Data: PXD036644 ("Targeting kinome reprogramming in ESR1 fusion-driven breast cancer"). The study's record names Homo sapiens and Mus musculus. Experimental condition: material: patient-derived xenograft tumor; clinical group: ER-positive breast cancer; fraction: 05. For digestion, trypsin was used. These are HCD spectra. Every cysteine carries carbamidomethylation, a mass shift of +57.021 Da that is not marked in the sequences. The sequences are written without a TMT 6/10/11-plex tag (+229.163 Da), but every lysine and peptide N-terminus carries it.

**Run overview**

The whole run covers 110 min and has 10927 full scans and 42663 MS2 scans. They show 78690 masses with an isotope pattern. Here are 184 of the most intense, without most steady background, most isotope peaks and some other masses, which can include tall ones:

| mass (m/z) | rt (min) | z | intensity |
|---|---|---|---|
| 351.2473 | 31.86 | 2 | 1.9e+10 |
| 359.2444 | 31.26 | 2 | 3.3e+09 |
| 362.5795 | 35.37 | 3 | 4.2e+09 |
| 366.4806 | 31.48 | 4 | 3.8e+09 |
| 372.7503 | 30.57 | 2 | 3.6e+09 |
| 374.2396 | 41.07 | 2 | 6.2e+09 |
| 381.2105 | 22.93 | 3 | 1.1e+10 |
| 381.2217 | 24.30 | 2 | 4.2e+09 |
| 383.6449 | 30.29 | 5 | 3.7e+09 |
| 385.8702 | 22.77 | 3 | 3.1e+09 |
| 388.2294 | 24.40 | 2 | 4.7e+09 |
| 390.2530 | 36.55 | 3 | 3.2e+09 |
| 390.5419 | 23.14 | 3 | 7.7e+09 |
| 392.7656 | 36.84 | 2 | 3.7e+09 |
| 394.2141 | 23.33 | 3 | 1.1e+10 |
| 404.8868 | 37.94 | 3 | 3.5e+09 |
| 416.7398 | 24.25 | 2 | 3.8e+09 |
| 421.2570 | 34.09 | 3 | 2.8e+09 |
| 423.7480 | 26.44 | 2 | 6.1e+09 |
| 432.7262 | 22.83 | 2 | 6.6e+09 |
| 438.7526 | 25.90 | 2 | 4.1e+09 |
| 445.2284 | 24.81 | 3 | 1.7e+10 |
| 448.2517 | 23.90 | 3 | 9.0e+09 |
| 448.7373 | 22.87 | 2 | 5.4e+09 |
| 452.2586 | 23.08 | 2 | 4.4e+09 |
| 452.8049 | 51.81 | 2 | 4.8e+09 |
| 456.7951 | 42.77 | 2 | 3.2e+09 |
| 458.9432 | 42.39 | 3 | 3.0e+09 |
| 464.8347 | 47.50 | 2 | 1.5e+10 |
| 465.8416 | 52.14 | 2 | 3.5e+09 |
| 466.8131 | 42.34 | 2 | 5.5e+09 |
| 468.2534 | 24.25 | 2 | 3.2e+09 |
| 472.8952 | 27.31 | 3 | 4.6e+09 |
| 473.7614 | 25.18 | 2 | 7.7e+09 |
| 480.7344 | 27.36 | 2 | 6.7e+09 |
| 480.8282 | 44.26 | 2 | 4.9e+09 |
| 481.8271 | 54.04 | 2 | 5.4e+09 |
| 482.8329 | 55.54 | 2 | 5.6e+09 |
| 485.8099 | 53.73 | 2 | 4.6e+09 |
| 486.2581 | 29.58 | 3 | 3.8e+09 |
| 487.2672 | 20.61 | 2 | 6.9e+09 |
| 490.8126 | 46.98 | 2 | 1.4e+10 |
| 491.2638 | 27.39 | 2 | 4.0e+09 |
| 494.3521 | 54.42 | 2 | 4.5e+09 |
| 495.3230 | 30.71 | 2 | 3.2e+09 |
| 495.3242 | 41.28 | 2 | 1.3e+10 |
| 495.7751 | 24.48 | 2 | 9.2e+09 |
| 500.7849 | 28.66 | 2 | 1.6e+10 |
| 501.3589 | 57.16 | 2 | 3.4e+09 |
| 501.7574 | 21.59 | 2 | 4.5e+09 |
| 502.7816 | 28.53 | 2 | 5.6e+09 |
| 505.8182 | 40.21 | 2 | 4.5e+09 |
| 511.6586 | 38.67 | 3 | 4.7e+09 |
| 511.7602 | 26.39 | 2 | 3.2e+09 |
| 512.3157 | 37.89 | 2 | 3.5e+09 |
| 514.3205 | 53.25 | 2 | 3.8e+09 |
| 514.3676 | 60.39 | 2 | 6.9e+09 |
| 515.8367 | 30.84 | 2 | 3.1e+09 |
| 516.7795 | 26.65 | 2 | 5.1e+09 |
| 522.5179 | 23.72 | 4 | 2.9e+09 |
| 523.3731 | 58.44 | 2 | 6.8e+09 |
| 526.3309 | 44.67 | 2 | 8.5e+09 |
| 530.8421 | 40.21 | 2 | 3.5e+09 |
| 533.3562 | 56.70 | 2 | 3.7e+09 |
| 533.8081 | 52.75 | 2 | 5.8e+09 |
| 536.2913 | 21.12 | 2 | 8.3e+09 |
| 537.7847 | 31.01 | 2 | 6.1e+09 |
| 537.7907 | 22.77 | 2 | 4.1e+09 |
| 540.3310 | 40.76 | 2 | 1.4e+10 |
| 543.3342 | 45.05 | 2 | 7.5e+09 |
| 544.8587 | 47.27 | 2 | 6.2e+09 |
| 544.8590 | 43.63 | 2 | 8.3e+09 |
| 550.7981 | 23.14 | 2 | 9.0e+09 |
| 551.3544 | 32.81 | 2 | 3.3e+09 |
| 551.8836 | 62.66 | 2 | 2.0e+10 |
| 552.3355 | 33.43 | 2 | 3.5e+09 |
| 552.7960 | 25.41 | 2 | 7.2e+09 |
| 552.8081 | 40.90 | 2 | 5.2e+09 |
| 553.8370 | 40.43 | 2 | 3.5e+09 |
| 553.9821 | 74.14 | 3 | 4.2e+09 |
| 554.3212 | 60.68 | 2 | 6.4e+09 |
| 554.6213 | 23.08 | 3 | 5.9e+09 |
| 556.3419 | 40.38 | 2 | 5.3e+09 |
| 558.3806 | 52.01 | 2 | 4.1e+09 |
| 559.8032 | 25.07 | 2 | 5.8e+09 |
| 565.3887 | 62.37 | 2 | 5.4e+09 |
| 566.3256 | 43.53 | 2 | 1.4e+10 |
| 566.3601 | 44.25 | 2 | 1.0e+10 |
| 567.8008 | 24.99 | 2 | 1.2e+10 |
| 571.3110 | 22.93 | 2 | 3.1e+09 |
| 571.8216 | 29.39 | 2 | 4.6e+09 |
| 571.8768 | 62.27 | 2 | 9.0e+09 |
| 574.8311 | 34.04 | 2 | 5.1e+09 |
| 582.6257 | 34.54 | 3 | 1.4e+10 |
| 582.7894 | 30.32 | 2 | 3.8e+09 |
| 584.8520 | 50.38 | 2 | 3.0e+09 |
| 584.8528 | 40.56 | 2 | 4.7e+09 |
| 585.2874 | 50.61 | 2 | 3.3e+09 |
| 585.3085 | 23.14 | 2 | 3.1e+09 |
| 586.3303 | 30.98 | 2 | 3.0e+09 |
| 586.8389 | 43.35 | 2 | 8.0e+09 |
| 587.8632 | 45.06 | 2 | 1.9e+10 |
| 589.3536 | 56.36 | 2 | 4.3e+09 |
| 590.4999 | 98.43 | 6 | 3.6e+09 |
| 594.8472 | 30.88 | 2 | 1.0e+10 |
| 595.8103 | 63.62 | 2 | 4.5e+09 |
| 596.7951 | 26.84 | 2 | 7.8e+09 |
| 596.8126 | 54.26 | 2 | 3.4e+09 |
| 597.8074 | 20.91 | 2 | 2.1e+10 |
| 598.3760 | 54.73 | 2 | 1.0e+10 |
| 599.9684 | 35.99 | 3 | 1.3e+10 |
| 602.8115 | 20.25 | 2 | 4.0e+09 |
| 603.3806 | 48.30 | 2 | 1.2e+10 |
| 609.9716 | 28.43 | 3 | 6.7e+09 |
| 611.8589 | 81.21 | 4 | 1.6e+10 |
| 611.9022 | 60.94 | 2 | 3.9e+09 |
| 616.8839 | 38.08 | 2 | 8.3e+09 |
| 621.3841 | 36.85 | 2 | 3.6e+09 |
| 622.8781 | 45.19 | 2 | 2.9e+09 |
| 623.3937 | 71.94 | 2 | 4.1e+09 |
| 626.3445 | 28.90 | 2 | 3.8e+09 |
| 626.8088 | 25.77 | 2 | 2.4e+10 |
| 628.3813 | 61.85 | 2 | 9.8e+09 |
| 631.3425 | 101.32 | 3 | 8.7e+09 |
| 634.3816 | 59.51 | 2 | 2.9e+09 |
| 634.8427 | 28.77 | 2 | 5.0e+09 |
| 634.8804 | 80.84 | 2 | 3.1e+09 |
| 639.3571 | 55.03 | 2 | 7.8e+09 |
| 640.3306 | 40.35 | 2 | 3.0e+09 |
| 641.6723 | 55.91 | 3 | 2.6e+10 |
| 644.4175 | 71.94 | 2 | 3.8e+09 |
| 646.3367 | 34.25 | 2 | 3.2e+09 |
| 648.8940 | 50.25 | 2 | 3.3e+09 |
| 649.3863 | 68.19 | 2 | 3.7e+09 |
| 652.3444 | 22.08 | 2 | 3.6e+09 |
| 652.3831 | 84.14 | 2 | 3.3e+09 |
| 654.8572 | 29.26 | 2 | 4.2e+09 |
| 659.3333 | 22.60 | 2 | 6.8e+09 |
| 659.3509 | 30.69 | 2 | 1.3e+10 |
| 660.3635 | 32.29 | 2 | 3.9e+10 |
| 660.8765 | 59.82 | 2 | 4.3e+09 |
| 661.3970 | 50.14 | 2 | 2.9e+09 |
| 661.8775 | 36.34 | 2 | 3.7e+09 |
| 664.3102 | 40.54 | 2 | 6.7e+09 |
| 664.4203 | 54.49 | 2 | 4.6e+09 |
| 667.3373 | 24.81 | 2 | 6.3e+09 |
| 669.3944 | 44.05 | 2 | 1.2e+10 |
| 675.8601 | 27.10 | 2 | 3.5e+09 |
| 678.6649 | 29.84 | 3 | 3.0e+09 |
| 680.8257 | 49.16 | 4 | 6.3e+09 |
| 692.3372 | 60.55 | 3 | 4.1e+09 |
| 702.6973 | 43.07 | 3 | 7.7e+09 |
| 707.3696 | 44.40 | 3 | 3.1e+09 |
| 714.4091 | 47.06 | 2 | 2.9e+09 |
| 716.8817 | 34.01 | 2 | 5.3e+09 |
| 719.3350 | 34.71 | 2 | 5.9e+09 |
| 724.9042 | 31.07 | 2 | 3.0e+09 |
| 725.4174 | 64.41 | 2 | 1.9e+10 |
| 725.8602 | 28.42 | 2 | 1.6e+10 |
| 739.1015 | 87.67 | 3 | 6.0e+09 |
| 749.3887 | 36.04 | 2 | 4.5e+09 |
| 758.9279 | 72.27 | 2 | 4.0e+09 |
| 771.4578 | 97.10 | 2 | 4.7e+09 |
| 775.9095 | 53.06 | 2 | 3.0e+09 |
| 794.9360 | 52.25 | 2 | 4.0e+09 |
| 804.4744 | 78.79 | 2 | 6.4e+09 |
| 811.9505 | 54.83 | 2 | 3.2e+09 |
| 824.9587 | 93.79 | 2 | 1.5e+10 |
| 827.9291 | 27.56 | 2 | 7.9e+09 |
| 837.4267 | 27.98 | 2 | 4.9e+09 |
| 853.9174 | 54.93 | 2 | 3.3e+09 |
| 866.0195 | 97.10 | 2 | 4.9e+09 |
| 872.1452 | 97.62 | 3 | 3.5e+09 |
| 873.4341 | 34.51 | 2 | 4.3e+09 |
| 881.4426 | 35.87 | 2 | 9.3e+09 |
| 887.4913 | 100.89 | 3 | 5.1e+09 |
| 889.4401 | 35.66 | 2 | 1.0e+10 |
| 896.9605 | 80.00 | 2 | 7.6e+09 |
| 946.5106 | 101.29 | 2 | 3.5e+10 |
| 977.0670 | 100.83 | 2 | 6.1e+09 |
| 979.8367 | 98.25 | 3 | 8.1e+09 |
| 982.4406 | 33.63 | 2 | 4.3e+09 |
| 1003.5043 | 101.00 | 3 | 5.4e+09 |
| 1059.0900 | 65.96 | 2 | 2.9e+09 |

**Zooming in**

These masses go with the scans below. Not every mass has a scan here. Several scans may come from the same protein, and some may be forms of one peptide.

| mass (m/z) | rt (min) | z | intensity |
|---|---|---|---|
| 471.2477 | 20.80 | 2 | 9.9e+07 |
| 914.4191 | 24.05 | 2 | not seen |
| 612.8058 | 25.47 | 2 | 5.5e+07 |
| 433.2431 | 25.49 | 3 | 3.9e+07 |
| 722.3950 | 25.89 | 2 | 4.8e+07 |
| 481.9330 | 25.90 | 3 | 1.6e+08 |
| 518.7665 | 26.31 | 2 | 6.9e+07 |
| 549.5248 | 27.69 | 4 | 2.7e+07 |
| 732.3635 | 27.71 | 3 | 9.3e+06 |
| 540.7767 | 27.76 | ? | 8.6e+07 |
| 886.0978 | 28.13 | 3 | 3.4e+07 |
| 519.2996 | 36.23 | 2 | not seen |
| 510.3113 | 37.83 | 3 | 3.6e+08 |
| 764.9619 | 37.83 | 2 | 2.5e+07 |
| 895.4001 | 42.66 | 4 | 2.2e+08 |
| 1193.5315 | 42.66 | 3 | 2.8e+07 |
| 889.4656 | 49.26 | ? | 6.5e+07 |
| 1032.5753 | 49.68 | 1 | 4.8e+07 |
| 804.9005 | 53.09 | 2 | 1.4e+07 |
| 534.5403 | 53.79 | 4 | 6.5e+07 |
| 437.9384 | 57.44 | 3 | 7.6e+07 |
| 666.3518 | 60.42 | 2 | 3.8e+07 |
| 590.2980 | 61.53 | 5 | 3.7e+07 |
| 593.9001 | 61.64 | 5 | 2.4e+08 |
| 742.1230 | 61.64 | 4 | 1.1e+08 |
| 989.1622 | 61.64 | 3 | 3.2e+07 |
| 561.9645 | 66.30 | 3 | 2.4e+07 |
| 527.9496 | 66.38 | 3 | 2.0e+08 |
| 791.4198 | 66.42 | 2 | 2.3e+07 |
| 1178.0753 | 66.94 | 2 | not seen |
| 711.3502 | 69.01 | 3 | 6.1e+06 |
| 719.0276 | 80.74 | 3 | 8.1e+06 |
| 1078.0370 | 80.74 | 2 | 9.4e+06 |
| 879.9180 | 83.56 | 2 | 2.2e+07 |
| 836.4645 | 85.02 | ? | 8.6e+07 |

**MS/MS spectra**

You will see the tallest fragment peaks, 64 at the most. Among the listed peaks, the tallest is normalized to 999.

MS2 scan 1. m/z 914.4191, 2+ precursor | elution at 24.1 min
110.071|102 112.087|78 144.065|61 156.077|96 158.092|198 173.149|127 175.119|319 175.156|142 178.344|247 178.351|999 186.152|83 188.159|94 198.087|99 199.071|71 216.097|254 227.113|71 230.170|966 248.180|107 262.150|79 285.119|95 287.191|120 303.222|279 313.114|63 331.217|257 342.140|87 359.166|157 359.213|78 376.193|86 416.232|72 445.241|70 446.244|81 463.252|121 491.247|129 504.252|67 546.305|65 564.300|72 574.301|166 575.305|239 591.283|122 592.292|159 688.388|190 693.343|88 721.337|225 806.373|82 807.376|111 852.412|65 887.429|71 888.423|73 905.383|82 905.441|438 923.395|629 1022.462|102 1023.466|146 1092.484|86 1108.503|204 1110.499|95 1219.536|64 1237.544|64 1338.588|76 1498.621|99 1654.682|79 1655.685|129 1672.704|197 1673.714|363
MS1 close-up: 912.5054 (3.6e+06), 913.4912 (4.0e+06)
Annotation:
* 230.170 = whole tag
* 923.395 = b6
* 905.441 = y8
* 175.119 = y1
* 303.222 = a1
* 331.217 = b1
* 721.337 = b4
* 158.092 = y1-NH3
* 592.292 = b3
* 359.166 = y3-NH3
* 491.247 = b2
* 591.283 = y5
* 463.252 = a2
* 1022.462 = b7
* 693.343 = a4
* 376.193 = y3
* 806.373 = y7
* 905.383 = b6-H2O
* 262.150 = y2
* 112.087 = immonium R-NH3
* 888.423 = y8-NH3
* 564.300 = a3
* 887.429 = y8-H2O
* 504.252 = y4
* 1237.544 = b9
* 1219.536 = b9-H2O
Possible identities:
* TCTESDVSQSQNSR: very strong, 99%
From: Protein phosphatase EYA4 (EYA4, O95677)

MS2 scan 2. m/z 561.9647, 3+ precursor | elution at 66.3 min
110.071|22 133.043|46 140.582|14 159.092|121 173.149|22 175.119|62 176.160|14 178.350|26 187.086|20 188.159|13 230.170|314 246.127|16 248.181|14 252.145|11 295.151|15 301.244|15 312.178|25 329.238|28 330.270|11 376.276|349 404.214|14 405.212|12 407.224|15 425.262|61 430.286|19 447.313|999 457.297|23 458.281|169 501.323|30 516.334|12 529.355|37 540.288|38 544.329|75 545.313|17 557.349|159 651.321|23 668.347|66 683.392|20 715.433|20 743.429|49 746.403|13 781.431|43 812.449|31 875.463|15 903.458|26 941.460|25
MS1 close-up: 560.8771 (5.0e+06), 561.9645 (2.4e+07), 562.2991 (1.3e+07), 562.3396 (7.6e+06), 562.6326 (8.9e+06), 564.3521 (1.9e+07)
Annotation:
* 230.170 = whole tag
* 458.281 = b2
* 557.349 = b3
* 159.092 = immonium W
* 668.347 = y5
* 175.119 = y1
* 425.262 = y3
* 743.429 = b4
* 133.043 = immonium C(cam)
* 781.431 = y6
* 540.288 = y4
* 529.355 = a3
* 329.238 = b1
* 903.458 = b5
* 941.460 = y7
* 312.178 = y2
* 651.321 = y5-NH3
* 110.071 = immonium H
* 715.433 = a4
* 430.286 = a2
* 295.151 = y2-NH3
* 301.244 = a1
* 875.463 = a5
Possible identities:
* VEVWCIQDLHR: very strong, 99%
From: Villin-like protein (VILL, O15195)

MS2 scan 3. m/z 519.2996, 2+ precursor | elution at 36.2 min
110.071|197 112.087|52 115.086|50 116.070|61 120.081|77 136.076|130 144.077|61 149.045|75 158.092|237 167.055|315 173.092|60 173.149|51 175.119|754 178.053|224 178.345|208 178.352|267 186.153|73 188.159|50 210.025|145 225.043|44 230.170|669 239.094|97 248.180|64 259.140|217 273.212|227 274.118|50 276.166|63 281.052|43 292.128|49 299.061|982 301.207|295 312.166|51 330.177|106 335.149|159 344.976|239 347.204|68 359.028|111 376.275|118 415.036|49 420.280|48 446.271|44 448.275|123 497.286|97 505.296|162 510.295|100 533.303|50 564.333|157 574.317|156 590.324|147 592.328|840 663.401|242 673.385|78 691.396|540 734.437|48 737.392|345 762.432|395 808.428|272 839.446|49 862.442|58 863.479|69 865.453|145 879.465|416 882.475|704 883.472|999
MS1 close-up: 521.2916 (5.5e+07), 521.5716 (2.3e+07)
Annotation:
* 592.328 = b4
* 175.119 = y1
* 230.170 = whole tag
* 691.396 = b5
* 762.432 = b6
* 737.392 = y7
* 301.207 = b1
* 663.401 = a5
* 158.092 = y1-NH3
* 273.212 = a1
* 259.140 = y2-NH3
* 505.296 = b3
* 564.333 = a4
* 574.317 = b4-H2O
* 590.324 = y6
* 448.275 = b2
* 330.177 = y3-NH3
* 510.295 = precursor-H2O++
* 673.385 = b5-H2O
* 120.081 = immonium F
* 863.479 = b7
* 347.204 = y3
* 276.166 = y2
* 112.087 = immonium R-NH3
* 274.118 = int. FGS-H2O
* 533.303 = y5
* 292.128 = int. FGS
* 420.280 = a2
* 734.437 = a6
* 446.271 = y4
Possible identities:
* AFGSVATR: very strong, 99%
From: Polypeptide N-acetylgalactosaminyltransferase 16 (GALNT16, Q8N428)

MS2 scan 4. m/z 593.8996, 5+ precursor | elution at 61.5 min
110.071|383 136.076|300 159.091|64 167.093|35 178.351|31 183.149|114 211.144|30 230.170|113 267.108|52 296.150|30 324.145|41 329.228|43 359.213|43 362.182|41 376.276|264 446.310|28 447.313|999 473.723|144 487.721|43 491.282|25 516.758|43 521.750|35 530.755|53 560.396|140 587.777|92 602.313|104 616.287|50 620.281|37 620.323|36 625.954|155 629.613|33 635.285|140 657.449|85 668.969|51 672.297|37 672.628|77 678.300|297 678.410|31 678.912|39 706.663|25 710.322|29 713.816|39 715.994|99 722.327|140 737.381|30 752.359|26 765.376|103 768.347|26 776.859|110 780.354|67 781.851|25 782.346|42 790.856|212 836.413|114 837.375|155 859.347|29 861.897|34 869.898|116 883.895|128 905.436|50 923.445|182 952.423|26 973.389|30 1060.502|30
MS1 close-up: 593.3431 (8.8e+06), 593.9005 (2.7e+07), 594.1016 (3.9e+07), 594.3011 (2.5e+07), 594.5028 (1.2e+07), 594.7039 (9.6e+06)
Annotation:
* 447.313 = y2
* 110.071 = immonium H
* 136.076 = immonium Y
* 678.300 = b15+++
* 376.276 = y1
* 790.856 = b12++
* 923.445 = b6
* 635.285 = b14+++
* 560.396 = y3
* 722.327 = b11++
* 883.895 = b13++
* 183.149 = int. PI-CO
* 836.413 = b5
* 230.170 = whole tag
* 602.313 = b3
* 765.376 = b4
* 715.994 = b16+++
* 587.777 = b8++
* 657.449 = y4
* 159.091 = immonium W
* 530.755 = b7++
* 267.108 = int. HE
* 616.287 = b9++
* 905.436 = b6-H2O
* 329.228 = y4++
* 359.213 = b1
* 782.346 = b12-NH3++
* 324.145 = int. HW
* 713.816 = b11-NH3++
* 521.750 = b7-H2O++
* 211.144 = int. PI
* 1060.502 = b7
* 296.150 = int. HW-CO
* 737.381 = a4
* 952.423 = b14++
* 781.851 = b12-H2O++
Possible identities:
* EWGYASHNGPDHWHELYPIAK: very strong, 99%
From: Carbonic anhydrase 3 (Ca3, P16015, Mus musculus)

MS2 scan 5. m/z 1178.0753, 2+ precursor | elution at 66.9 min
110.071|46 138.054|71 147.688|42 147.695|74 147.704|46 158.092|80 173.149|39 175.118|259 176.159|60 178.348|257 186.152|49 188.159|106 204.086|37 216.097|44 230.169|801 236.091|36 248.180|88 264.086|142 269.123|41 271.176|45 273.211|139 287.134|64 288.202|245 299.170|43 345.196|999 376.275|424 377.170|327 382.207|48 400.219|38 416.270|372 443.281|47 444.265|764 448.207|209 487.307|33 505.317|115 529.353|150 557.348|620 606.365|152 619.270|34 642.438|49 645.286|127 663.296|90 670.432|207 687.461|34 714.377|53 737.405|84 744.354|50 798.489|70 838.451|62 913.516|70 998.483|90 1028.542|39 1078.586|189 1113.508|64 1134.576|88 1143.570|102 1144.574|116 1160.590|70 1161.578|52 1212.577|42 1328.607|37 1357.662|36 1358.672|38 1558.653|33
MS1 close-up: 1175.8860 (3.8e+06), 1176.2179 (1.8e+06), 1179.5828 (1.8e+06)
Annotation:
* 345.196 = b1
* 230.169 = whole tag
* 444.265 = b2
* 557.348 = b3
* 376.275 = y1
* 416.270 = a2
* 670.432 = b4
* 606.365 = y3
* 529.353 = a3
* 1144.574 = b8 M+1
* 505.317 = y2
* 1143.570 = b8
* 998.483 = y6
* 737.405 = y4
* 798.489 = b5
* 913.516 = b6
* 1113.508 = y7
* 838.451 = y5
* 642.438 = a4
* 1212.577 = y8
* 1028.542 = b7
* 1358.672 = b10 M+1
* 1357.662 = b10
* 487.307 = y2-H2O
Possible identities:
* DVILQDDDVDCTMTEK: very strong, 99%
From: Protein kinase C epsilon type (PRKCE, Q02156)

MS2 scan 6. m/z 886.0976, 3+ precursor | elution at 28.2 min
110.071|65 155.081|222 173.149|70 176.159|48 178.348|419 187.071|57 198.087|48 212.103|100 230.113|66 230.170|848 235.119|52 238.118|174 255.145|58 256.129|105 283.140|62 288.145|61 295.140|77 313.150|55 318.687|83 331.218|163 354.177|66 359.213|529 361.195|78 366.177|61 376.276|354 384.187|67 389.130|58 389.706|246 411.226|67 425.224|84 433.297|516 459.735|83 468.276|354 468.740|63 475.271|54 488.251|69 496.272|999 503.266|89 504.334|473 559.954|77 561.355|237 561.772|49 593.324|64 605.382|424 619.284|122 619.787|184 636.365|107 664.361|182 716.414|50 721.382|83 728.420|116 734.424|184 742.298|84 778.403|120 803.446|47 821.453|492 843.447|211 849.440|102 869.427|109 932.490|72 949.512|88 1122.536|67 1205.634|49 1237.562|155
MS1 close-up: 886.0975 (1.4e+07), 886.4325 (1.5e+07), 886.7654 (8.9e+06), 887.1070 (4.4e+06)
Annotation:
* 496.272 = b2
* 230.170 = whole tag
* 359.213 = b1
* 433.297 = y2
* 821.453 = y6
* 504.334 = y3
* 605.382 = y4
* 376.276 = y1
* 468.276 = a2
* 389.706 = b6++
* 155.081 = int. GP
* 734.424 = y5
* 619.787 = b11++ M+1
* 664.361 = b4
* 238.118 = int. PGT-H2O
* 331.218 = a1
* 1237.562 = b11
* 619.284 = b11++
* 778.403 = b6
* 636.365 = a4
* 256.129 = int. PGT
* 849.440 = b7
* 212.103 = int. GPG
* 949.512 = y7
* 425.224 = b7++
* 721.382 = b5
* 459.735 = b8-H2O++
* 361.195 = b5++
* 932.490 = y7-NH3
* 1122.536 = b10
* 384.187 = int. PGTQ
* 354.177 = int. PAGGA
* 230.113 = int. TQ
* 110.071 = immonium H
* 593.324 = b3
* 468.740 = b8++
* 283.140 = int. PAGG
* 389.130 = int. SGED
* 187.071 = int. GE
* 313.150 = int. ASGP
* 235.119 = int. HP
* 716.414 = y5-H2O
* 561.772 = b10++
* 803.446 = y6-H2O
Possible identities:
* EHPAGGASGEDASGPGTQSETAGK: very strong, 99%
From: Nuclear mitotic apparatus protein 1 (Numa1, E9Q7G0, Mus musculus)

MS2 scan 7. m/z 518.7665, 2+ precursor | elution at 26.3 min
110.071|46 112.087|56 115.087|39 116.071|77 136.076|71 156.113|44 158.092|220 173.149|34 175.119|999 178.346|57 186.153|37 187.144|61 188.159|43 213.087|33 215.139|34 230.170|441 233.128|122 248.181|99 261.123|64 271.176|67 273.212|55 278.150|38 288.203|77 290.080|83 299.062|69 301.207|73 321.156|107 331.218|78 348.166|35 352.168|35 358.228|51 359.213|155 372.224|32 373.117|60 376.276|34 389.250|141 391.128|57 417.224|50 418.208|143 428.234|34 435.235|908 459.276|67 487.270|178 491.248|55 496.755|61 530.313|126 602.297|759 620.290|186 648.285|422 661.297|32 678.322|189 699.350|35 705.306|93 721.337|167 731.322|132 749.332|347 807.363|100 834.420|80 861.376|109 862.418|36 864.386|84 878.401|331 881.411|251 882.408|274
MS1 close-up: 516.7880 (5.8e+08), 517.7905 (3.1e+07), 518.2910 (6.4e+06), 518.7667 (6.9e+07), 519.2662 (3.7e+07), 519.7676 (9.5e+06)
Annotation:
* 175.119 = y1
* 435.235 = y3
* 602.297 = b4
* 230.170 = whole tag
* 158.092 = y1-NH3
* 487.270 = b3
* 418.208 = y3-NH3
* 233.128 = int. PY-CO
* 321.156 = y2-NH3
* 834.420 = a6
* 301.207 = b1
* 136.076 = immonium Y
* 459.276 = a3
* 261.123 = int. PY
* 112.087 = immonium R-NH3
* 273.212 = a1
* 358.228 = b2
* 417.224 = y3-H2O
* 862.418 = b6
* 699.350 = b5
* 213.087 = int. DP
* 661.297 = y5-H2O
Possible identities:
* AGEDPYR: very strong, 99%
From: Polypeptide N-acetylgalactosaminyltransferase 16 (GALNT16, Q8N428)

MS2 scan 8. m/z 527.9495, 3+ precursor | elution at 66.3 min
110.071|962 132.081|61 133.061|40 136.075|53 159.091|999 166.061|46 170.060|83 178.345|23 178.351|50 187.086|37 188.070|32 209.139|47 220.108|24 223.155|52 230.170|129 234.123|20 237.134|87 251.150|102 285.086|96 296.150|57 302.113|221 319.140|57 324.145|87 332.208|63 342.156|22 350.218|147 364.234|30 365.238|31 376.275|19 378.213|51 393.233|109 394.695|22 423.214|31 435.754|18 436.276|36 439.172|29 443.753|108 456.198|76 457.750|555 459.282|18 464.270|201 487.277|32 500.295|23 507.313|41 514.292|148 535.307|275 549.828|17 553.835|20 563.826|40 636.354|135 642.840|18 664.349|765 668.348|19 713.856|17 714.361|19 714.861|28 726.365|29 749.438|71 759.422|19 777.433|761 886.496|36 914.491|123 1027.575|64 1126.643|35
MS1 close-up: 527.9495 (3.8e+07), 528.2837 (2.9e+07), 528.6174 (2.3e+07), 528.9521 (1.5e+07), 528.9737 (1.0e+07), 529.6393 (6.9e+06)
Annotation:
* 159.091 = immonium W
* 110.071 = immonium H
* 664.349 = b4
* 777.433 = b5
* 457.750 = b6++
* 535.307 = b3
* 302.113 = y2-NH3
* 464.270 = b2
* 514.292 = b7++
* 350.218 = int. HLV
* 636.354 = a4
* 230.170 = whole tag
* 914.491 = b6
* 393.233 = b1
* 251.150 = int. LH
* 324.145 = int. HW
* 237.134 = int. VH
* 456.198 = y3
* 749.438 = a5
* 1027.575 = b7
* 296.150 = int. HW-CO
* 319.140 = y2
* 136.075 = immonium Y
* 223.155 = int. LH-CO
* 209.139 = int. VH-CO
* 507.313 = a3
* 563.826 = b8++
* 133.061 = y1
* 886.496 = a6
* 436.276 = a2
* 1126.643 = b8
* 487.277 = int. HLVH
* 365.238 = a1
* 423.214 = int. VHW
* 364.234 = int. LHL
* 439.172 = y3-NH3
* 394.695 = y6-NH3++
* 668.348 = y5
* 759.422 = b5-H2O
Possible identities:
* YAAELHLVHWN: very strong, 99%
From: Carbonic anhydrase 3 (Ca3, P16015, Mus musculus) (or a close relative)

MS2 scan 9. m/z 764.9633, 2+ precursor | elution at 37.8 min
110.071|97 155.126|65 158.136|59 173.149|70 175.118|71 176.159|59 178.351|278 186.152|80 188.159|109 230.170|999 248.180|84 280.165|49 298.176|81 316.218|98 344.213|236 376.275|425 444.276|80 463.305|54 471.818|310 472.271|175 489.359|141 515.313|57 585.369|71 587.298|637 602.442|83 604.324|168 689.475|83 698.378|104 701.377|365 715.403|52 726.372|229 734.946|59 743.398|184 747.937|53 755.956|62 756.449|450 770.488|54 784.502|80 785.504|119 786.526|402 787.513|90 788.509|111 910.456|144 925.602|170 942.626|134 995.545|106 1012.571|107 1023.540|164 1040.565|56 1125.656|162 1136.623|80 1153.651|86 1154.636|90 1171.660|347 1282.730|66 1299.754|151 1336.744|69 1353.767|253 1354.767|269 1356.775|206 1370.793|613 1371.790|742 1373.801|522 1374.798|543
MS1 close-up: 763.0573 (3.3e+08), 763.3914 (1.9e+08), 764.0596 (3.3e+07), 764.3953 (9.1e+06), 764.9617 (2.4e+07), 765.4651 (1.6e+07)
Annotation:
* 230.170 = whole tag
* 587.298 = b3
* 756.449 = precursor-NH3++
* 376.275 = y1
* 786.526 = y5
* 471.818 = y6++
* 344.213 = b1
* 726.372 = b4-NH3
* 743.398 = b4
* 472.271 = b2
* 925.602 = y6-NH3
* 1023.540 = b7-NH3
* 1125.656 = a8
* 910.456 = b6-NH3
* 489.359 = y2
* 942.626 = y6
* 1012.571 = a7
* 316.218 = a1
* 1153.651 = b8
* 602.442 = y3
* 689.475 = y4
* 298.176 = int. PSL
* 444.276 = a2
* 1136.623 = b8-NH3
* 755.956 = precursor-H2O++
* 1040.565 = b7
* 463.305 = y6-NH3++
* 715.403 = a4
* 280.165 = int. PSL-H2O
Possible identities:
* NQDRPSLLK: very strong, 99%
From: Ceramide synthase 2 (CERS2, Q96G23)

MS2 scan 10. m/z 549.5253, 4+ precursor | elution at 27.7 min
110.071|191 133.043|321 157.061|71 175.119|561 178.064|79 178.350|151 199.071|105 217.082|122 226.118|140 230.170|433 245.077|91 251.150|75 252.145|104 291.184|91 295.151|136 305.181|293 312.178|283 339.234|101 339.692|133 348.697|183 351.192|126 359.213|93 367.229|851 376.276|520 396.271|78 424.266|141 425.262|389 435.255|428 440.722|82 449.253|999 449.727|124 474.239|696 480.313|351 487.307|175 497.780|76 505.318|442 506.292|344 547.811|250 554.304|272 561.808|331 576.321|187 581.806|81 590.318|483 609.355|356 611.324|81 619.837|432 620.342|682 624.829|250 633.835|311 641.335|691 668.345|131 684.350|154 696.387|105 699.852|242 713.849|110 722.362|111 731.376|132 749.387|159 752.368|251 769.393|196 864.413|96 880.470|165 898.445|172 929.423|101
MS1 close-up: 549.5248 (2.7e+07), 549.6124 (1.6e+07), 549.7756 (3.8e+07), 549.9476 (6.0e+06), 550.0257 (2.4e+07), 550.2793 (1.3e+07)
Annotation:
* 449.253 = b6++
* 474.239 = b2
* 641.335 = y5
* 175.119 = y1
* 590.318 = b9++
* 230.170 = whole tag
* 425.262 = y3
* 561.808 = b8++
* 133.043 = immonium C(cam)
* 633.835 = b10++
* 312.178 = y2
* 554.304 = y4
* 752.368 = y6-NH3
* 624.829 = b10-H2O++
* 769.393 = y6
* 110.071 = immonium H
* 880.470 = b6-NH3
* 684.350 = b4-NH3
* 424.266 = int. ARPV
* 226.118 = int. PQ
* 295.151 = y2-NH3
* 351.192 = b4++
* 217.082 = int. SE
* 713.849 = b11++
* 199.071 = int. SE-H2O
* 929.423 = y7
* 359.213 = b1
* 581.806 = b9-NH3++
* 497.780 = b7++
* 251.150 = int. LH
Possible identities:
* EDARPVPQGSCQSELHR: very strong, 99%
From: Insulin-like growth factor-binding protein 4 (IGFBP4, P22692)

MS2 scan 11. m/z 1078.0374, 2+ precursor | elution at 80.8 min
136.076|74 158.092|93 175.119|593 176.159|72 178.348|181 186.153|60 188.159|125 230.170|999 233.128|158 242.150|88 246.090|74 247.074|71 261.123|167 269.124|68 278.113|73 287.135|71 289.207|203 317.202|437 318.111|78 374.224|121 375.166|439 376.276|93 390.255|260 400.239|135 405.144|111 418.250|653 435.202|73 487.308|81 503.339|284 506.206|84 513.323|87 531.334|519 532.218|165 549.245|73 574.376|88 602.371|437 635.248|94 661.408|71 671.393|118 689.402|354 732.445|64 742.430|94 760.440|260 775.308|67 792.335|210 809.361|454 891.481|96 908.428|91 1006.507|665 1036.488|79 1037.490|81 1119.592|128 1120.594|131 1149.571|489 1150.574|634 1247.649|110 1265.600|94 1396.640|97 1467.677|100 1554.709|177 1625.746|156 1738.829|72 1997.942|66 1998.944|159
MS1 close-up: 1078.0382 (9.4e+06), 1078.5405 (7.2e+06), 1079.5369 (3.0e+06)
Annotation:
* 230.170 = whole tag
* 1006.507 = b8
* 418.250 = b2
* 1150.574 = y9 M+1
* 175.119 = y1
* 531.334 = b3
* 1149.571 = y9
* 809.361 = y6
* 375.166 = int. PYN
* 602.371 = b4
* 317.202 = b1
* 689.402 = b5
* 503.339 = a3
* 390.255 = a2
* 760.440 = b6
* 792.335 = y6-NH3
* 289.207 = a1
* 261.123 = int. PY
* 532.218 = y4-NH3
* 233.128 = int. PY-CO
* 400.239 = b2-H2O
* 1120.594 = b9 M+1
* 1119.592 = b9
* 671.393 = b5-H2O
* 405.144 = int. SAMD
* 1247.649 = b10
* 891.481 = b7
* 635.248 = int. PYNME
* 742.430 = b6-H2O
* 158.092 = y1-NH3
* 908.428 = y7
* 574.376 = a4
* 242.150 = int. IQ
* 513.323 = b3-H2O
* 506.206 = int. PYNM
* 1037.490 = y8 M+1
* 1036.488 = y8
* 318.111 = int. AMD
* 136.076 = immonium Y
* 246.090 = int. NM
* 278.113 = int. YN
* 549.245 = y4
* 435.202 = y3
* 661.408 = a5
* 247.074 = int. MD
* 287.135 = y2-NH3
* 732.445 = a6
Possible identities:
* STLASAMDIQVPYNMER: very strong, 99%
From: Threonine synthase-like 2 (THNSL2, Q86YJ6)

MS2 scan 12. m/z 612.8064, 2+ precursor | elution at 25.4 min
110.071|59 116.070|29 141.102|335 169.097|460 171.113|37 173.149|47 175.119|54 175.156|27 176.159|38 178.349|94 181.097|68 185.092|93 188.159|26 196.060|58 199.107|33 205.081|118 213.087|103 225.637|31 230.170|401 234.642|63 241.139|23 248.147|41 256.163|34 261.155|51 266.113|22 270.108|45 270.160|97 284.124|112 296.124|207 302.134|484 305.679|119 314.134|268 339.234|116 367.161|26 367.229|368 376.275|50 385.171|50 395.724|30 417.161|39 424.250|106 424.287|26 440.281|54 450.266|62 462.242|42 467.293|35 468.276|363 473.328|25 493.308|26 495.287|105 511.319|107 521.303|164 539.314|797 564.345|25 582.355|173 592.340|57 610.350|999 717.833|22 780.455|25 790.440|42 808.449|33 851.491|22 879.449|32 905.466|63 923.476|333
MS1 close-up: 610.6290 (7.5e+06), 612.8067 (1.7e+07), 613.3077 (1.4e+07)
Annotation:
* 610.350 = b4
* 539.314 = b3
* 302.134 = y3
* 169.097 = int. AP
* 230.170 = whole tag
* 367.229 = b1
* 468.276 = b2
* 141.102 = int. AP-CO
* 923.476 = b7
* 314.134 = int. PTD
* 296.124 = int. PTD-H2O
* 582.355 = a4
* 521.303 = b3-H2O
* 205.081 = y2
* 339.234 = a1
* 284.124 = y3-H2O
* 511.319 = a3
* 213.087 = int. DP
* 185.092 = int. DP-CO
* 181.097 = int. PT-H2O
* 905.466 = b7-H2O
* 450.266 = b2-H2O
* 110.071 = immonium H
* 592.340 = b4-H2O
* 440.281 = a2
* 385.171 = int. APTD
* 462.242 = b7++
* 790.440 = b6-H2O
* 417.161 = y4
* 171.113 = int. PT-CO
* 808.449 = b6
* 199.107 = int. PT
* 395.724 = b6-H2O++
* 780.455 = a6
Possible identities:
* HTAAPTDPAD: very strong, 99%
From: Proteolipid protein 2 (PLP2, Q04941)

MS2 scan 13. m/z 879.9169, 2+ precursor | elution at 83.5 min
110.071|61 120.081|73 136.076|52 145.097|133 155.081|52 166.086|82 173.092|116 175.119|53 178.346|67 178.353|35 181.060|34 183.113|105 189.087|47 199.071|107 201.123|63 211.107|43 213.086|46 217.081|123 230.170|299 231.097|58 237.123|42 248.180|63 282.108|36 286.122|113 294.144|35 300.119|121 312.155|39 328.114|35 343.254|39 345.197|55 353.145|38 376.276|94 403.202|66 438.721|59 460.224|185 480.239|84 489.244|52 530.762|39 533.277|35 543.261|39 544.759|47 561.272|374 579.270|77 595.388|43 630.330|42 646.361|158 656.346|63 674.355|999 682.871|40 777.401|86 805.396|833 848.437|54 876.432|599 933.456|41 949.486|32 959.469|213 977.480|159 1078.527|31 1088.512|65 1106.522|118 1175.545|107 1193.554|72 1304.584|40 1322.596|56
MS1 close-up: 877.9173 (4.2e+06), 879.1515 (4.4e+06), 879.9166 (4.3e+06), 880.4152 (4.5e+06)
Annotation:
* 674.355 = b4
* 805.396 = b5
* 876.432 = b6
* 561.272 = b3
* 230.170 = whole tag
* 959.469 = b7-H2O
* 460.224 = b2
* 977.480 = b7
* 646.361 = a4
* 145.097 = int. AT-CO
* 217.081 = int. DT
* 1106.522 = b8
* 173.092 = int. AT
* 1175.545 = b9-H2O
* 199.071 = int. DT-H2O
* 183.113 = int. VT-H2O
* 777.401 = a5
* 166.086 = y1
* 120.081 = immonium F
* 1193.554 = b9
* 1088.512 = b8-H2O
* 656.346 = b4-H2O
* 201.123 = int. VT
* 231.097 = int. TE
* 1322.596 = b10
* 345.197 = b1
* 848.437 = a6
* 155.081 = int. AT-H2O
* 189.087 = int. DT-CO
* 213.086 = int. TE-H2O
* 237.123 = y2
* 1304.584 = b10-H2O
* 543.261 = b3-H2O
* 533.277 = a3
* 949.486 = a7
* 1078.527 = a8
Possible identities:
* DDTIMATESEVTAF: very strong, 99%
From: Adenosine kinase (ADK, P55263)

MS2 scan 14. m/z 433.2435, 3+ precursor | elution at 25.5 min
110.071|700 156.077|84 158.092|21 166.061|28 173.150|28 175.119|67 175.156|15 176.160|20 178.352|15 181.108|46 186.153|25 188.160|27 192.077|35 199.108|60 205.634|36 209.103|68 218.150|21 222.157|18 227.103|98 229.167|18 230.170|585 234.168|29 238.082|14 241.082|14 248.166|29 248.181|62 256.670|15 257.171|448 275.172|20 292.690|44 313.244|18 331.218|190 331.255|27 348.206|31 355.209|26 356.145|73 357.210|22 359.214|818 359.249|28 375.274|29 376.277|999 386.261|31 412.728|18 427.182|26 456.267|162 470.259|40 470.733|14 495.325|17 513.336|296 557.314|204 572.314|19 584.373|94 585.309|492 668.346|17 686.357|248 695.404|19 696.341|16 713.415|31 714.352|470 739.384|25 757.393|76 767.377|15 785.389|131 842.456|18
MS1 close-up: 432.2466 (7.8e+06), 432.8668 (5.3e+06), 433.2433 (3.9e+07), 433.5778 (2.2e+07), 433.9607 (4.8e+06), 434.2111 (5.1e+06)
Annotation:
* 376.277 = y1
* 359.214 = b1
* 110.071 = immonium H
* 230.170 = whole tag
* 585.309 = b3
* 714.352 = b4
* 257.171 = y2++
* 513.336 = y2
* 686.357 = a4
* 557.314 = a3
* 331.218 = a1
* 456.267 = b2
* 785.389 = b5
* 227.103 = int. PE
* 584.373 = y3
* 757.393 = a5
* 356.145 = int. PEE
* 209.103 = int. AH
* 199.108 = int. PE-CO
* 181.108 = int. AH-CO
* 292.690 = y3++
* 470.259 = y6++
* 348.206 = y4-H2O++
* 713.415 = y4
* 359.249 = y1-NH3
* 427.182 = int. PEEA
* 357.210 = y4++
* 695.404 = y4-H2O
* 412.728 = y5-H2O++
* 842.456 = y5
* 495.325 = y2-H2O
* 696.341 = b4-H2O
* 767.377 = b5-H2O
Possible identities:
* EPEEAHK: very strong, 99%
From: Polynucleotide 5'-hydroxyl-kinase NOL9 (NOL9, Q5SY16)

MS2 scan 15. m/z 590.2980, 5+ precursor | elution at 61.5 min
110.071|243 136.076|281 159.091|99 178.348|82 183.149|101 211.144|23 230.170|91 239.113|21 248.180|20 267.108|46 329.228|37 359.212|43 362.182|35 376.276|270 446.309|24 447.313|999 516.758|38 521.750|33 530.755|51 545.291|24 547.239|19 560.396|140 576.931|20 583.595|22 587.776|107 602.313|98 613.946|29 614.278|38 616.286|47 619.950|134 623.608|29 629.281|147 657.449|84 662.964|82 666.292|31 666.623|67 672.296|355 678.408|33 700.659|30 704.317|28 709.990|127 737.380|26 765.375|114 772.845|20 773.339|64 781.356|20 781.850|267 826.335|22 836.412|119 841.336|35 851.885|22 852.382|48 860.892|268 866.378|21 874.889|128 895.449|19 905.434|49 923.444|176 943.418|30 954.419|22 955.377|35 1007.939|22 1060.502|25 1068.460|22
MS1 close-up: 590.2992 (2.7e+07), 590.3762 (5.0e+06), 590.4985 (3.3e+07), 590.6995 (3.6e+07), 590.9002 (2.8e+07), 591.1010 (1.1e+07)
Relative to scan 4, this peptide measures about 18.01 Da lighter. The peaks in common include that scan's b7++, b8++, b9++, y1, y2, y3, y4 and y4++. Moved by the same mass, divided by the ion's charge: that scan's b12++ to 781.850, b13++ to 874.889, b14++ to 943.418, b14+++ to 629.281, b15+++ to 672.296.
Annotation:
* 447.313 = y2
* 672.296 = b15+++
* 136.076 = immonium Y
* 376.276 = y1
* 781.850 = b12++
* 110.071 = immonium H
* 923.444 = b6
* 629.281 = b14+++
* 560.396 = y3
* 874.889 = b13++
* 709.990 = b16+++
* 836.412 = b5
* 765.375 = b4
* 587.776 = b8++
* 183.149 = int. PI-CO
* 159.091 = immonium W
* 602.313 = b3
* 230.170 = whole tag
* 657.449 = y4
* 773.339 = b12-NH3++
* 530.755 = b7++
* 905.434 = b6-H2O
* 616.286 = b9++
* 267.108 = int. HE
* 359.212 = b1
* 329.228 = y4++
* 521.750 = b7-H2O++
* 943.418 = b14++
* 704.317 = b11-H2O++
* 737.380 = a4
* 1060.502 = b7
* 545.291 = b2
* 211.144 = int. PI
* 583.595 = b13+++
* 1007.939 = b15++
* 866.378 = b13-NH3++
* 239.113 = int. HE-CO
* 772.845 = b12-H2O++
* 895.449 = a6
Possible identities:
* EWGYASHNGPD(-h2o)HWHELYPIAK: strong, 85%
* other: very weak, 15%
From: Carbonic anhydrase 3 (Ca3, P16015, Mus musculus)

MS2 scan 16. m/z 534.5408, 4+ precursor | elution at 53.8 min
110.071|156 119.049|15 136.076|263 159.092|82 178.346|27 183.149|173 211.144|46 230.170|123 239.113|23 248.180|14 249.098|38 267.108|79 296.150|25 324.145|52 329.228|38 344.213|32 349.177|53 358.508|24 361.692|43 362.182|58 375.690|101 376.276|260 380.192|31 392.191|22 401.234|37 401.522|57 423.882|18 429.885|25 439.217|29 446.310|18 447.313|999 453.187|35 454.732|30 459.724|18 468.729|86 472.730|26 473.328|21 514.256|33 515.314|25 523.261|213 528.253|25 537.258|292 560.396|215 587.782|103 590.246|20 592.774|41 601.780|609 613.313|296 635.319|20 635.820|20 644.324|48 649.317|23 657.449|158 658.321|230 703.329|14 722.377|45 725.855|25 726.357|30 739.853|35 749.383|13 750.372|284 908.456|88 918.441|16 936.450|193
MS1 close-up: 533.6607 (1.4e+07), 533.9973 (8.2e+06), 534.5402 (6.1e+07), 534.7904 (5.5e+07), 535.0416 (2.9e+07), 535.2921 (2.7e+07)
Against scan 4, the neutral mass is about 830.33 Da lighter. Recurring here: scan 4's y1, y2, y3, y4 and y4++. Moved by the same mass, divided by the ion's charge: scan 4's b12++ to 375.690 (b5++ here), b13++ to 468.729 (b6++ here), b14++ to 537.258 (b7++ here), b14+++ to 358.508 (b7+++ here), b15+++ to 401.522 (b8+++ here).
Annotation:
* 447.313 = y2
* 601.780 = b8++
* 613.313 = b4
* 537.258 = b7++
* 750.372 = b5
* 136.076 = immonium Y
* 376.276 = y1
* 658.321 = b9++
* 560.396 = y3
* 936.450 = b6
* 183.149 = int. PI-CO
* 657.449 = y4
* 110.071 = immonium H
* 230.170 = whole tag
* 375.690 = b5++
* 908.456 = a6
* 468.729 = b6++
* 159.092 = immonium W
* 267.108 = int. HE
* 362.182 = int. HEL-H2O
* 401.522 = b8+++
* 324.145 = int. HW
* 211.144 = int. PI
* 722.377 = a5
* 592.774 = b8-H2O++
* 329.228 = y4++
* 249.098 = int. HE-H2O
* 401.234 = b2
* 739.853 = b10++
* 453.187 = int. WHE
* 344.213 = b1
* 380.192 = int. HEL
* 439.217 = b9+++
* 528.253 = b7-H2O++
* 296.150 = int. HW-CO
* 358.508 = b7+++
* 239.113 = int. HE-CO
* 649.317 = b9-H2O++
* 590.246 = int. HWHE
* 459.724 = b6-H2O++
* 918.441 = b6-H2O
Possible identities:
* NGPDHWHELYPIAK: very strong, 99%
From: Carbonic anhydrase 3 (Ca3, P16015, Mus musculus)

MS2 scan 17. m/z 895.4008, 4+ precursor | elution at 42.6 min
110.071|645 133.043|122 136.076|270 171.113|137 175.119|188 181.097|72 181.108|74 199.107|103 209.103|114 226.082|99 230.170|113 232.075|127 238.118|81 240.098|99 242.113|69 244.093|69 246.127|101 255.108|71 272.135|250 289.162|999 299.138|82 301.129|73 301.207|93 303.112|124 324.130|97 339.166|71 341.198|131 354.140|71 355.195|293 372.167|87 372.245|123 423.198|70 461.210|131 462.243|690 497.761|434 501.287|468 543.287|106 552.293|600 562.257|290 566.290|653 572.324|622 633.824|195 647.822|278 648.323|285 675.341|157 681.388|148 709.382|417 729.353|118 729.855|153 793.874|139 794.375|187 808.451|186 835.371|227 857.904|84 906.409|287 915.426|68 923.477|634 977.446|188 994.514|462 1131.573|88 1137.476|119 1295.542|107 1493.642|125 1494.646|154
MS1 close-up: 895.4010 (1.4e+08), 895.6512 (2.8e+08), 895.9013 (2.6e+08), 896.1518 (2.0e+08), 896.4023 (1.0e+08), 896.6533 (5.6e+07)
Annotation:
* 289.162 = y2
* 462.243 = b7++
* 566.290 = b9++
* 110.071 = immonium H
* 923.477 = b7
* 572.324 = b4
* 501.287 = b3
* 994.514 = b8
* 497.761 = b8++
* 709.382 = b5
* 355.195 = b5++
* 562.257 = y5
* 906.409 = y8
* 648.323 = b10++ M+1
* 647.822 = b10++
* 136.076 = immonium Y
* 272.135 = y2-NH3
* 835.371 = y7
* 175.119 = y1
* 977.446 = y9
* 794.375 = b12++ M+1
* 808.451 = b6
* 675.341 = y6
* 1494.646 = y14 M+1
* 729.855 = b11++ M+1
* 681.388 = a5
* 793.874 = b12++
* 171.113 = int. PT-CO
* 461.210 = y4
* 232.075 = int. CA
* 1493.642 = y14
* 303.112 = int. CAA
* 372.245 = b2
* 133.043 = immonium C(cam)
* 1137.476 = y10
* 729.353 = b11++
* 209.103 = int. AH
* 230.170 = whole tag
* 1295.542 = y12
* 199.107 = int. PT
* 226.082 = int. NE-H2O
* 324.130 = int. DAH
* 301.207 = b1
* 1131.573 = b9
* 372.167 = int. AHY
* 857.904 = b13++
* 181.108 = int. AH-CO
* 301.129 = int. HY
* 181.097 = int. PT-H2O
* 423.198 = int. AHVD
* 244.093 = int. NE
Possible identities:
* AAEAHVDAHYYEQNEQPTGTCAACITGDNR: very strong, 99%
From: Adenosine kinase (ADK, P55263)

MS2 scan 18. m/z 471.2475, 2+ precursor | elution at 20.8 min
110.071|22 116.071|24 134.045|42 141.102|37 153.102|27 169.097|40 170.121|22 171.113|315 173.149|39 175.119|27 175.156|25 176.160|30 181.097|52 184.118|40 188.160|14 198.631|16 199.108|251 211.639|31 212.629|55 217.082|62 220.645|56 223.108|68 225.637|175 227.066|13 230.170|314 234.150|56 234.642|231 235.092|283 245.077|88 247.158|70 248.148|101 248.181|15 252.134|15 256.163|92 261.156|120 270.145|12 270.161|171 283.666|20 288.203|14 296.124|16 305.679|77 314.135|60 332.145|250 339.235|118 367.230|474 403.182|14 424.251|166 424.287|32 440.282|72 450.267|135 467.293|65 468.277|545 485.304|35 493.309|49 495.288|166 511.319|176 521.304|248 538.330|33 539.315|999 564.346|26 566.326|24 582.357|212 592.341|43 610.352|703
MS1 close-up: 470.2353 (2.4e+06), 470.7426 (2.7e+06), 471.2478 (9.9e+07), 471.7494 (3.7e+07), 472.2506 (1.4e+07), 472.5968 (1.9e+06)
Relative to scan 12, the neutral mass is about 283.12 Da lighter. The peaks in common include that scan's b1, b2, b3 and b4. Moved by the same mass: scan 12's y4 to 134.045 (y1 here).
Annotation:
* 539.315 = b3
* 610.352 = b4
* 468.277 = b2
* 367.230 = b1
* 171.113 = int. PT-CO
* 230.170 = whole tag
* 235.092 = y2
* 199.108 = int. PT
* 332.145 = y3
* 521.304 = b3-H2O
* 582.357 = a4
* 511.319 = a3
* 450.267 = b2-H2O
* 339.235 = a1
* 305.679 = b4++
* 440.282 = a2
* 217.082 = y2-H2O
* 314.135 = y3-H2O
* 181.097 = int. PT-H2O
* 592.341 = b4-H2O
* 134.045 = y1
* 169.097 = int. AP
* 141.102 = int. AP-CO
* 110.071 = immonium H
* 252.134 = int. APT-H2O
* 403.182 = y4
* 270.145 = int. APT
Possible identities:
* HTAAPTD: very strong, 99%
From: Proteolipid protein 2 (PLP2, Q04941)

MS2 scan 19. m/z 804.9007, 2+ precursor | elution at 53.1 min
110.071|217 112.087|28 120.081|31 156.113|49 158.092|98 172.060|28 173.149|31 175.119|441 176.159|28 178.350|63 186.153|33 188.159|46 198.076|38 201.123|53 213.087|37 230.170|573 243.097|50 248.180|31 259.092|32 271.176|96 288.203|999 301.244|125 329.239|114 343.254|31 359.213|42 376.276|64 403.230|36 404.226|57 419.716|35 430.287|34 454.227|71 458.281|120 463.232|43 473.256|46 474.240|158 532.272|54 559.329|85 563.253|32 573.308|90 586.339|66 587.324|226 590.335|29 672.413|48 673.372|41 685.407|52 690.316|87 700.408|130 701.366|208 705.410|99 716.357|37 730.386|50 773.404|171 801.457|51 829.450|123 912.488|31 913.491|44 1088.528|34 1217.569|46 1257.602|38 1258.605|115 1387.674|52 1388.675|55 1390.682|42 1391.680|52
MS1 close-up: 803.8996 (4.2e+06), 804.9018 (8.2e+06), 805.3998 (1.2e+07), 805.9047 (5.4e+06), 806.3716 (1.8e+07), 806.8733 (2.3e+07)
Annotation:
* 288.203 = y2
* 230.170 = whole tag
* 175.119 = y1
* 587.324 = b3
* 700.408 = b4
* 301.244 = a1
* 829.450 = b5
* 458.281 = b2
* 329.239 = b1
* 158.092 = y1-NH3
* 271.176 = y2-NH3
* 559.329 = a3
* 532.272 = y4
* 801.457 = a5
* 672.413 = a4
* 1257.602 = b9-CH4SO
* 716.357 = y6-CH4SO
* 403.230 = y3
* 430.287 = a2
* 259.092 = int. EE
* 912.488 = b6-CH4SO
* 112.087 = immonium R-NH3
Possible identities:
* VEELEM(ox)TEDIR: very strong, 99%
From: Golgi apparatus protein 1 (GLG1, Q92896)

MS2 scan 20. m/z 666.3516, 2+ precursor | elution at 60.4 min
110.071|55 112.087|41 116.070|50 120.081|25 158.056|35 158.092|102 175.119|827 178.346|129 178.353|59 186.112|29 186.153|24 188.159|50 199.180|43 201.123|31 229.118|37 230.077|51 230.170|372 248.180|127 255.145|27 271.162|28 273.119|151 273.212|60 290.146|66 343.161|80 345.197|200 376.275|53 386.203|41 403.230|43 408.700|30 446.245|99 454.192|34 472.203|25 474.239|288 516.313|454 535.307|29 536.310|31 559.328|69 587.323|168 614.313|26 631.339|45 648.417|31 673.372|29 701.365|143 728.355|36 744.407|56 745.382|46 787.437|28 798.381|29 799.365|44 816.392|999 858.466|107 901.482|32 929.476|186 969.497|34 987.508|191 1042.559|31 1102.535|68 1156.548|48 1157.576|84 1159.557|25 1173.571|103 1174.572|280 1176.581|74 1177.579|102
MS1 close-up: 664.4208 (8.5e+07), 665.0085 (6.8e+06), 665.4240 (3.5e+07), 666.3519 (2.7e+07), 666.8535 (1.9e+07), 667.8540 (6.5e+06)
Annotation:
* 816.392 = b5
* 175.119 = y1
* 516.313 = y4
* 230.170 = whole tag
* 474.239 = b2
* 345.197 = b1
* 987.508 = y8
* 929.476 = b6
* 587.323 = b3
* 273.119 = y2-NH3
* 701.365 = b4
* 858.466 = y7
* 158.092 = y1-NH3
* 446.245 = a2
* 1157.576 = b8
* 343.161 = int. LND
* 559.328 = a3
* 290.146 = y2
* 230.077 = int. ND
* 745.382 = y6
* 631.339 = y5
* 799.365 = b5-NH3
* 403.230 = y3
* 112.087 = immonium R-NH3
* 386.203 = y3-NH3
* 229.118 = int. DL
* 728.355 = y6-NH3
* 969.497 = y8-H2O
* 901.482 = a6
* 1042.559 = b7
* 201.123 = int. DL-CO
* 673.372 = a4
* 798.381 = b5-H2O
* 614.313 = y5-NH3
* 472.203 = int. ELND
Possible identities:
* DELNDLIDR: very strong, 99%
From: Threonine synthase-like 2 (THNSL2, Q86YJ6)

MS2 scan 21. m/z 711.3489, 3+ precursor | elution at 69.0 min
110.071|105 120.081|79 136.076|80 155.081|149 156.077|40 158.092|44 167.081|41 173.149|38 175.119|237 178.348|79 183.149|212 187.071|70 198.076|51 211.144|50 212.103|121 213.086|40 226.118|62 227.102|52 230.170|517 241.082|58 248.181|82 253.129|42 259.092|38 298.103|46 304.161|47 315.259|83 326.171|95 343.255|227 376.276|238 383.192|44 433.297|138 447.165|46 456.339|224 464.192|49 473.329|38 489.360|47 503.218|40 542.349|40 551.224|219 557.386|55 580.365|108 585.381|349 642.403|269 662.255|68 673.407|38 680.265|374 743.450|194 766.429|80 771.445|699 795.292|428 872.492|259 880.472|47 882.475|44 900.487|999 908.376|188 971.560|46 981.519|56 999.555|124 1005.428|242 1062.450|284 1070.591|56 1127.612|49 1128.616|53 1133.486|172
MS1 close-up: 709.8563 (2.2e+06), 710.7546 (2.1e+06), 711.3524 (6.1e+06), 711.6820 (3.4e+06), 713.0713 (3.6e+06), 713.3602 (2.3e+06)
Annotation:
* 900.487 = b6
* 771.445 = b5
* 230.170 = whole tag
* 795.292 = y6
* 680.265 = y5
* 585.381 = b3
* 1062.450 = y9
* 642.403 = b4
* 872.492 = a6
* 1005.428 = y8
* 175.119 = y1
* 343.255 = b1
* 456.339 = b2
* 551.224 = y4
* 183.149 = int. PL-CO
* 743.450 = a5
* 908.376 = y7
* 1133.486 = y10
* 155.081 = int. GP
* 999.555 = b7
* 326.171 = int. PLD
* 315.259 = a1
* 187.071 = int. EG
* 662.255 = y5-H2O
* 226.118 = int. AGP
* 241.082 = int. EE-H2O
* 1070.591 = b8
* 557.386 = a3
* 1128.616 = b9 M+1
* 211.144 = int. PL
* 1127.612 = b9
* 464.192 = y3
* 304.161 = y2
* 971.560 = a7
* 447.165 = y3-NH3
* 882.475 = b6-H2O
* 383.192 = int. GPLD
* 158.092 = y1-NH3
* 503.218 = y8++
* 259.092 = int. EE
Possible identities:
* LLEGEEVAGPLDESCER: very strong, 99%
From: SH2 domain-containing protein 3A (SH2D3A, Q9BRG2)

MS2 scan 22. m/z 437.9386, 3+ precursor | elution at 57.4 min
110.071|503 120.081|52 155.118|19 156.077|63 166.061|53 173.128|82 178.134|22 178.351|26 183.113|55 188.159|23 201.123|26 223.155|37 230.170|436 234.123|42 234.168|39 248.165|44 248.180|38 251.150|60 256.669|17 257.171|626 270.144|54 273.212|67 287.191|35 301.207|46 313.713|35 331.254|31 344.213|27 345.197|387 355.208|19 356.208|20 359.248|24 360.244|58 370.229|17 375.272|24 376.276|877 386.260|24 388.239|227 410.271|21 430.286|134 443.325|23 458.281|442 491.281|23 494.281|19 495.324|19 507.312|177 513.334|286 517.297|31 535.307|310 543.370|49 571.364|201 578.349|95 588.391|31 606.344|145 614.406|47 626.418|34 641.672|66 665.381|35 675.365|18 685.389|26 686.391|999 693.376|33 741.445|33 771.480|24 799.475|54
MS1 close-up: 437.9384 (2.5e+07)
Annotation:
* 686.391 = b4
* 376.276 = y1
* 257.171 = y2++
* 110.071 = immonium H
* 458.281 = b2
* 230.170 = whole tag
* 345.197 = b1
* 513.334 = y2
* 571.364 = b3
* 430.286 = a2
* 251.150 = int. LH
* 799.475 = b5
* 543.370 = a3
* 223.155 = int. LH-CO
* 313.713 = y3++
* 626.418 = y3
* 741.445 = y4
* 771.480 = a5
* 359.248 = y1-NH3
* 495.324 = y2-H2O
Possible identities:
* DLLDLHK: very strong, 99%
From: Acidic fibroblast growth factor intracellular-binding protein (FIBP, O43427)

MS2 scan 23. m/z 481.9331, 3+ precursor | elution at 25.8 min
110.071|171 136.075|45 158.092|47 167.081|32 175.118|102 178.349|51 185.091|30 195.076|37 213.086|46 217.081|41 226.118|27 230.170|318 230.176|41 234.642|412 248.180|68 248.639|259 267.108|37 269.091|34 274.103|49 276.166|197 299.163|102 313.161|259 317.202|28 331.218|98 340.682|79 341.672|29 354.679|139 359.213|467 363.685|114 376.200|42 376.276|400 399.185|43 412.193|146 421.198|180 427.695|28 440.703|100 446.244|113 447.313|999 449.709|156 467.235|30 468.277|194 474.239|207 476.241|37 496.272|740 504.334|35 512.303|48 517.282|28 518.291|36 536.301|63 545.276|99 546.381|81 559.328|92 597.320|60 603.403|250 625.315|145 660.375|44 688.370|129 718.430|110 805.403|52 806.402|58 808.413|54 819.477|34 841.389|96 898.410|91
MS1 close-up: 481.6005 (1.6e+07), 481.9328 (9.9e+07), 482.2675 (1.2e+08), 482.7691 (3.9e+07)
Annotation:
* 496.272 = b2
* 376.276 = y1
* 230.170 = whole tag
* 313.161 = b3++
* 248.639 = b2++
* 603.403 = y3
* 468.277 = a2
* 421.198 = b5++
* 110.071 = immonium H
* 412.193 = b5-H2O++
* 625.315 = b3
* 841.389 = b5
* 597.320 = a3
* 504.334 = y2
* 819.477 = y5
Possible identities:
* HEEDTVQK: strong, 85%
* HEETDVQK: very weak, 10%
The peaks leave doubt about the order of one residue pair.
From: Rab3 GTPase-activating protein non-catalytic subunit (Rab3gap2, Q8BMG7, Mus musculus)

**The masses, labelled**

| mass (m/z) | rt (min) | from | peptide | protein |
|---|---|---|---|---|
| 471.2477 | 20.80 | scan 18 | HTAAPTD | PLP2 |
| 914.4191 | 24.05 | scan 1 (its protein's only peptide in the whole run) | TCTESDVSQSQNSR | EYA4 (rests on one peptide) |
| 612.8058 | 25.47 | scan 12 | HTAAPTDPAD | PLP2 |
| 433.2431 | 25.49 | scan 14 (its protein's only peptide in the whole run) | EPEEAHK | NOL9 (rests on one peptide) |
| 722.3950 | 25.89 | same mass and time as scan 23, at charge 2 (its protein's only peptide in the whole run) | HEEDTVQK | Rab3gap2 (rests on one peptide) |
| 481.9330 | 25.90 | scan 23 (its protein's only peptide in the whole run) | HEEDTVQK | Rab3gap2 (rests on one peptide) |
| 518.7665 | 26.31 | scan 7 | AGEDPYR | GALNT16 |
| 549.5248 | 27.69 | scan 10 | EDARPVPQGSCQSELHR | IGFBP4 |
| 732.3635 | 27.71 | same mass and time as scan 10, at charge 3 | EDARPVPQGSCQSELHR | IGFBP4 |
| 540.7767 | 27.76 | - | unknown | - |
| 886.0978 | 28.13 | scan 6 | EHPAGGASGEDASGPGTQSETAGK | Numa1 |
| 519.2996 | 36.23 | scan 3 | AFGSVATR | GALNT16 |
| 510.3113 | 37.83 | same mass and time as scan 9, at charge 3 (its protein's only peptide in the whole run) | NQDRPSLLK | CERS2 (rests on one peptide) |
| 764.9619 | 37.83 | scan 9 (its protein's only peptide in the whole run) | NQDRPSLLK | CERS2 (rests on one peptide) |
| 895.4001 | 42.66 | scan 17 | AAEAHVDAHYYEQNEQPTGTCAACITGDNR | ADK |
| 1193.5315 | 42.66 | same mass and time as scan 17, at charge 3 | AAEAHVDAHYYEQNEQPTGTCAACITGDNR | ADK |
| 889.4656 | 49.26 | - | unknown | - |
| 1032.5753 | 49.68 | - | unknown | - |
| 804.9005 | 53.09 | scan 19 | VEELEM(ox)TEDIR | GLG1 |
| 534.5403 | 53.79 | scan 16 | NGPDHWHELYPIAK | Ca3 |
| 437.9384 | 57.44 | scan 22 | DLLDLHK | FIBP |
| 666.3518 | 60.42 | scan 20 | DELNDLIDR | THNSL2 |
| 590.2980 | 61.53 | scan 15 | EWGYASHNGPD(-h2o)HWHELYPIAK | Ca3 |
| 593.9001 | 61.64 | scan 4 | EWGYASHNGPDHWHELYPIAK | Ca3 |
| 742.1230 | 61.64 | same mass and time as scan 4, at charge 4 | EWGYASHNGPDHWHELYPIAK | Ca3 |
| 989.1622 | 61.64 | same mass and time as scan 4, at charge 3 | EWGYASHNGPDHWHELYPIAK | Ca3 |
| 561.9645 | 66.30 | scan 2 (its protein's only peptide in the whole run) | VEVWCIQDLHR | VILL (rests on one peptide) |
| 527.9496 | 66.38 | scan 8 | YAAELHLVHWN | Ca3 (or a close relative) |
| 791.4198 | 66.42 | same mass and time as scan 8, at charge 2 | YAAELHLVHWN | Ca3 (or a close relative) |
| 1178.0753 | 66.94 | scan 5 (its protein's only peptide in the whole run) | DVILQDDDVDCTMTEK | PRKCE (rests on one peptide) |
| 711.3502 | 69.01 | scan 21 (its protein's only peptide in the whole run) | LLEGEEVAGPLDESCER | SH2D3A (rests on one peptide) |
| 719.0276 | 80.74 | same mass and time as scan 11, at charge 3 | STLASAMDIQVPYNMER | THNSL2 |
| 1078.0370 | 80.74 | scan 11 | STLASAMDIQVPYNMER | THNSL2 |
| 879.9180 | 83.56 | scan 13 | DDTIMATESEVTAF | ADK |
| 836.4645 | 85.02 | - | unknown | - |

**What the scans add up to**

- Scans 3 and 7: 2 peptides of Polypeptide N-acetylgalactosaminyltransferase 16 (GALNT16, Q8N428). These scans cover residues 81-87 and 393-400 of its 558 residues.
- Scans 4, 8, 15 and 16: 3 peptides of Carbonic anhydrase 3 (Ca3, P16015, Mus musculus). These scans cover residues 4-24 and 114-124 of its 260 residues. 1 of the peptides could also come from a close relative.
- Scans 11 and 20: 2 peptides of Threonine synthase-like 2 (THNSL2, Q86YJ6). These scans cover residues 71-79 and 308-324 of its 484 residues.
- Scans 12 and 18: 2 peptides of Proteolipid protein 2 (PLP2, Q04941). These scans cover residues 140-149 of its 152 residues.
- Scans 13 and 17: 2 peptides of Adenosine kinase (ADK, P55263). These scans cover residues 120-149 and 286-299 of its 362 residues.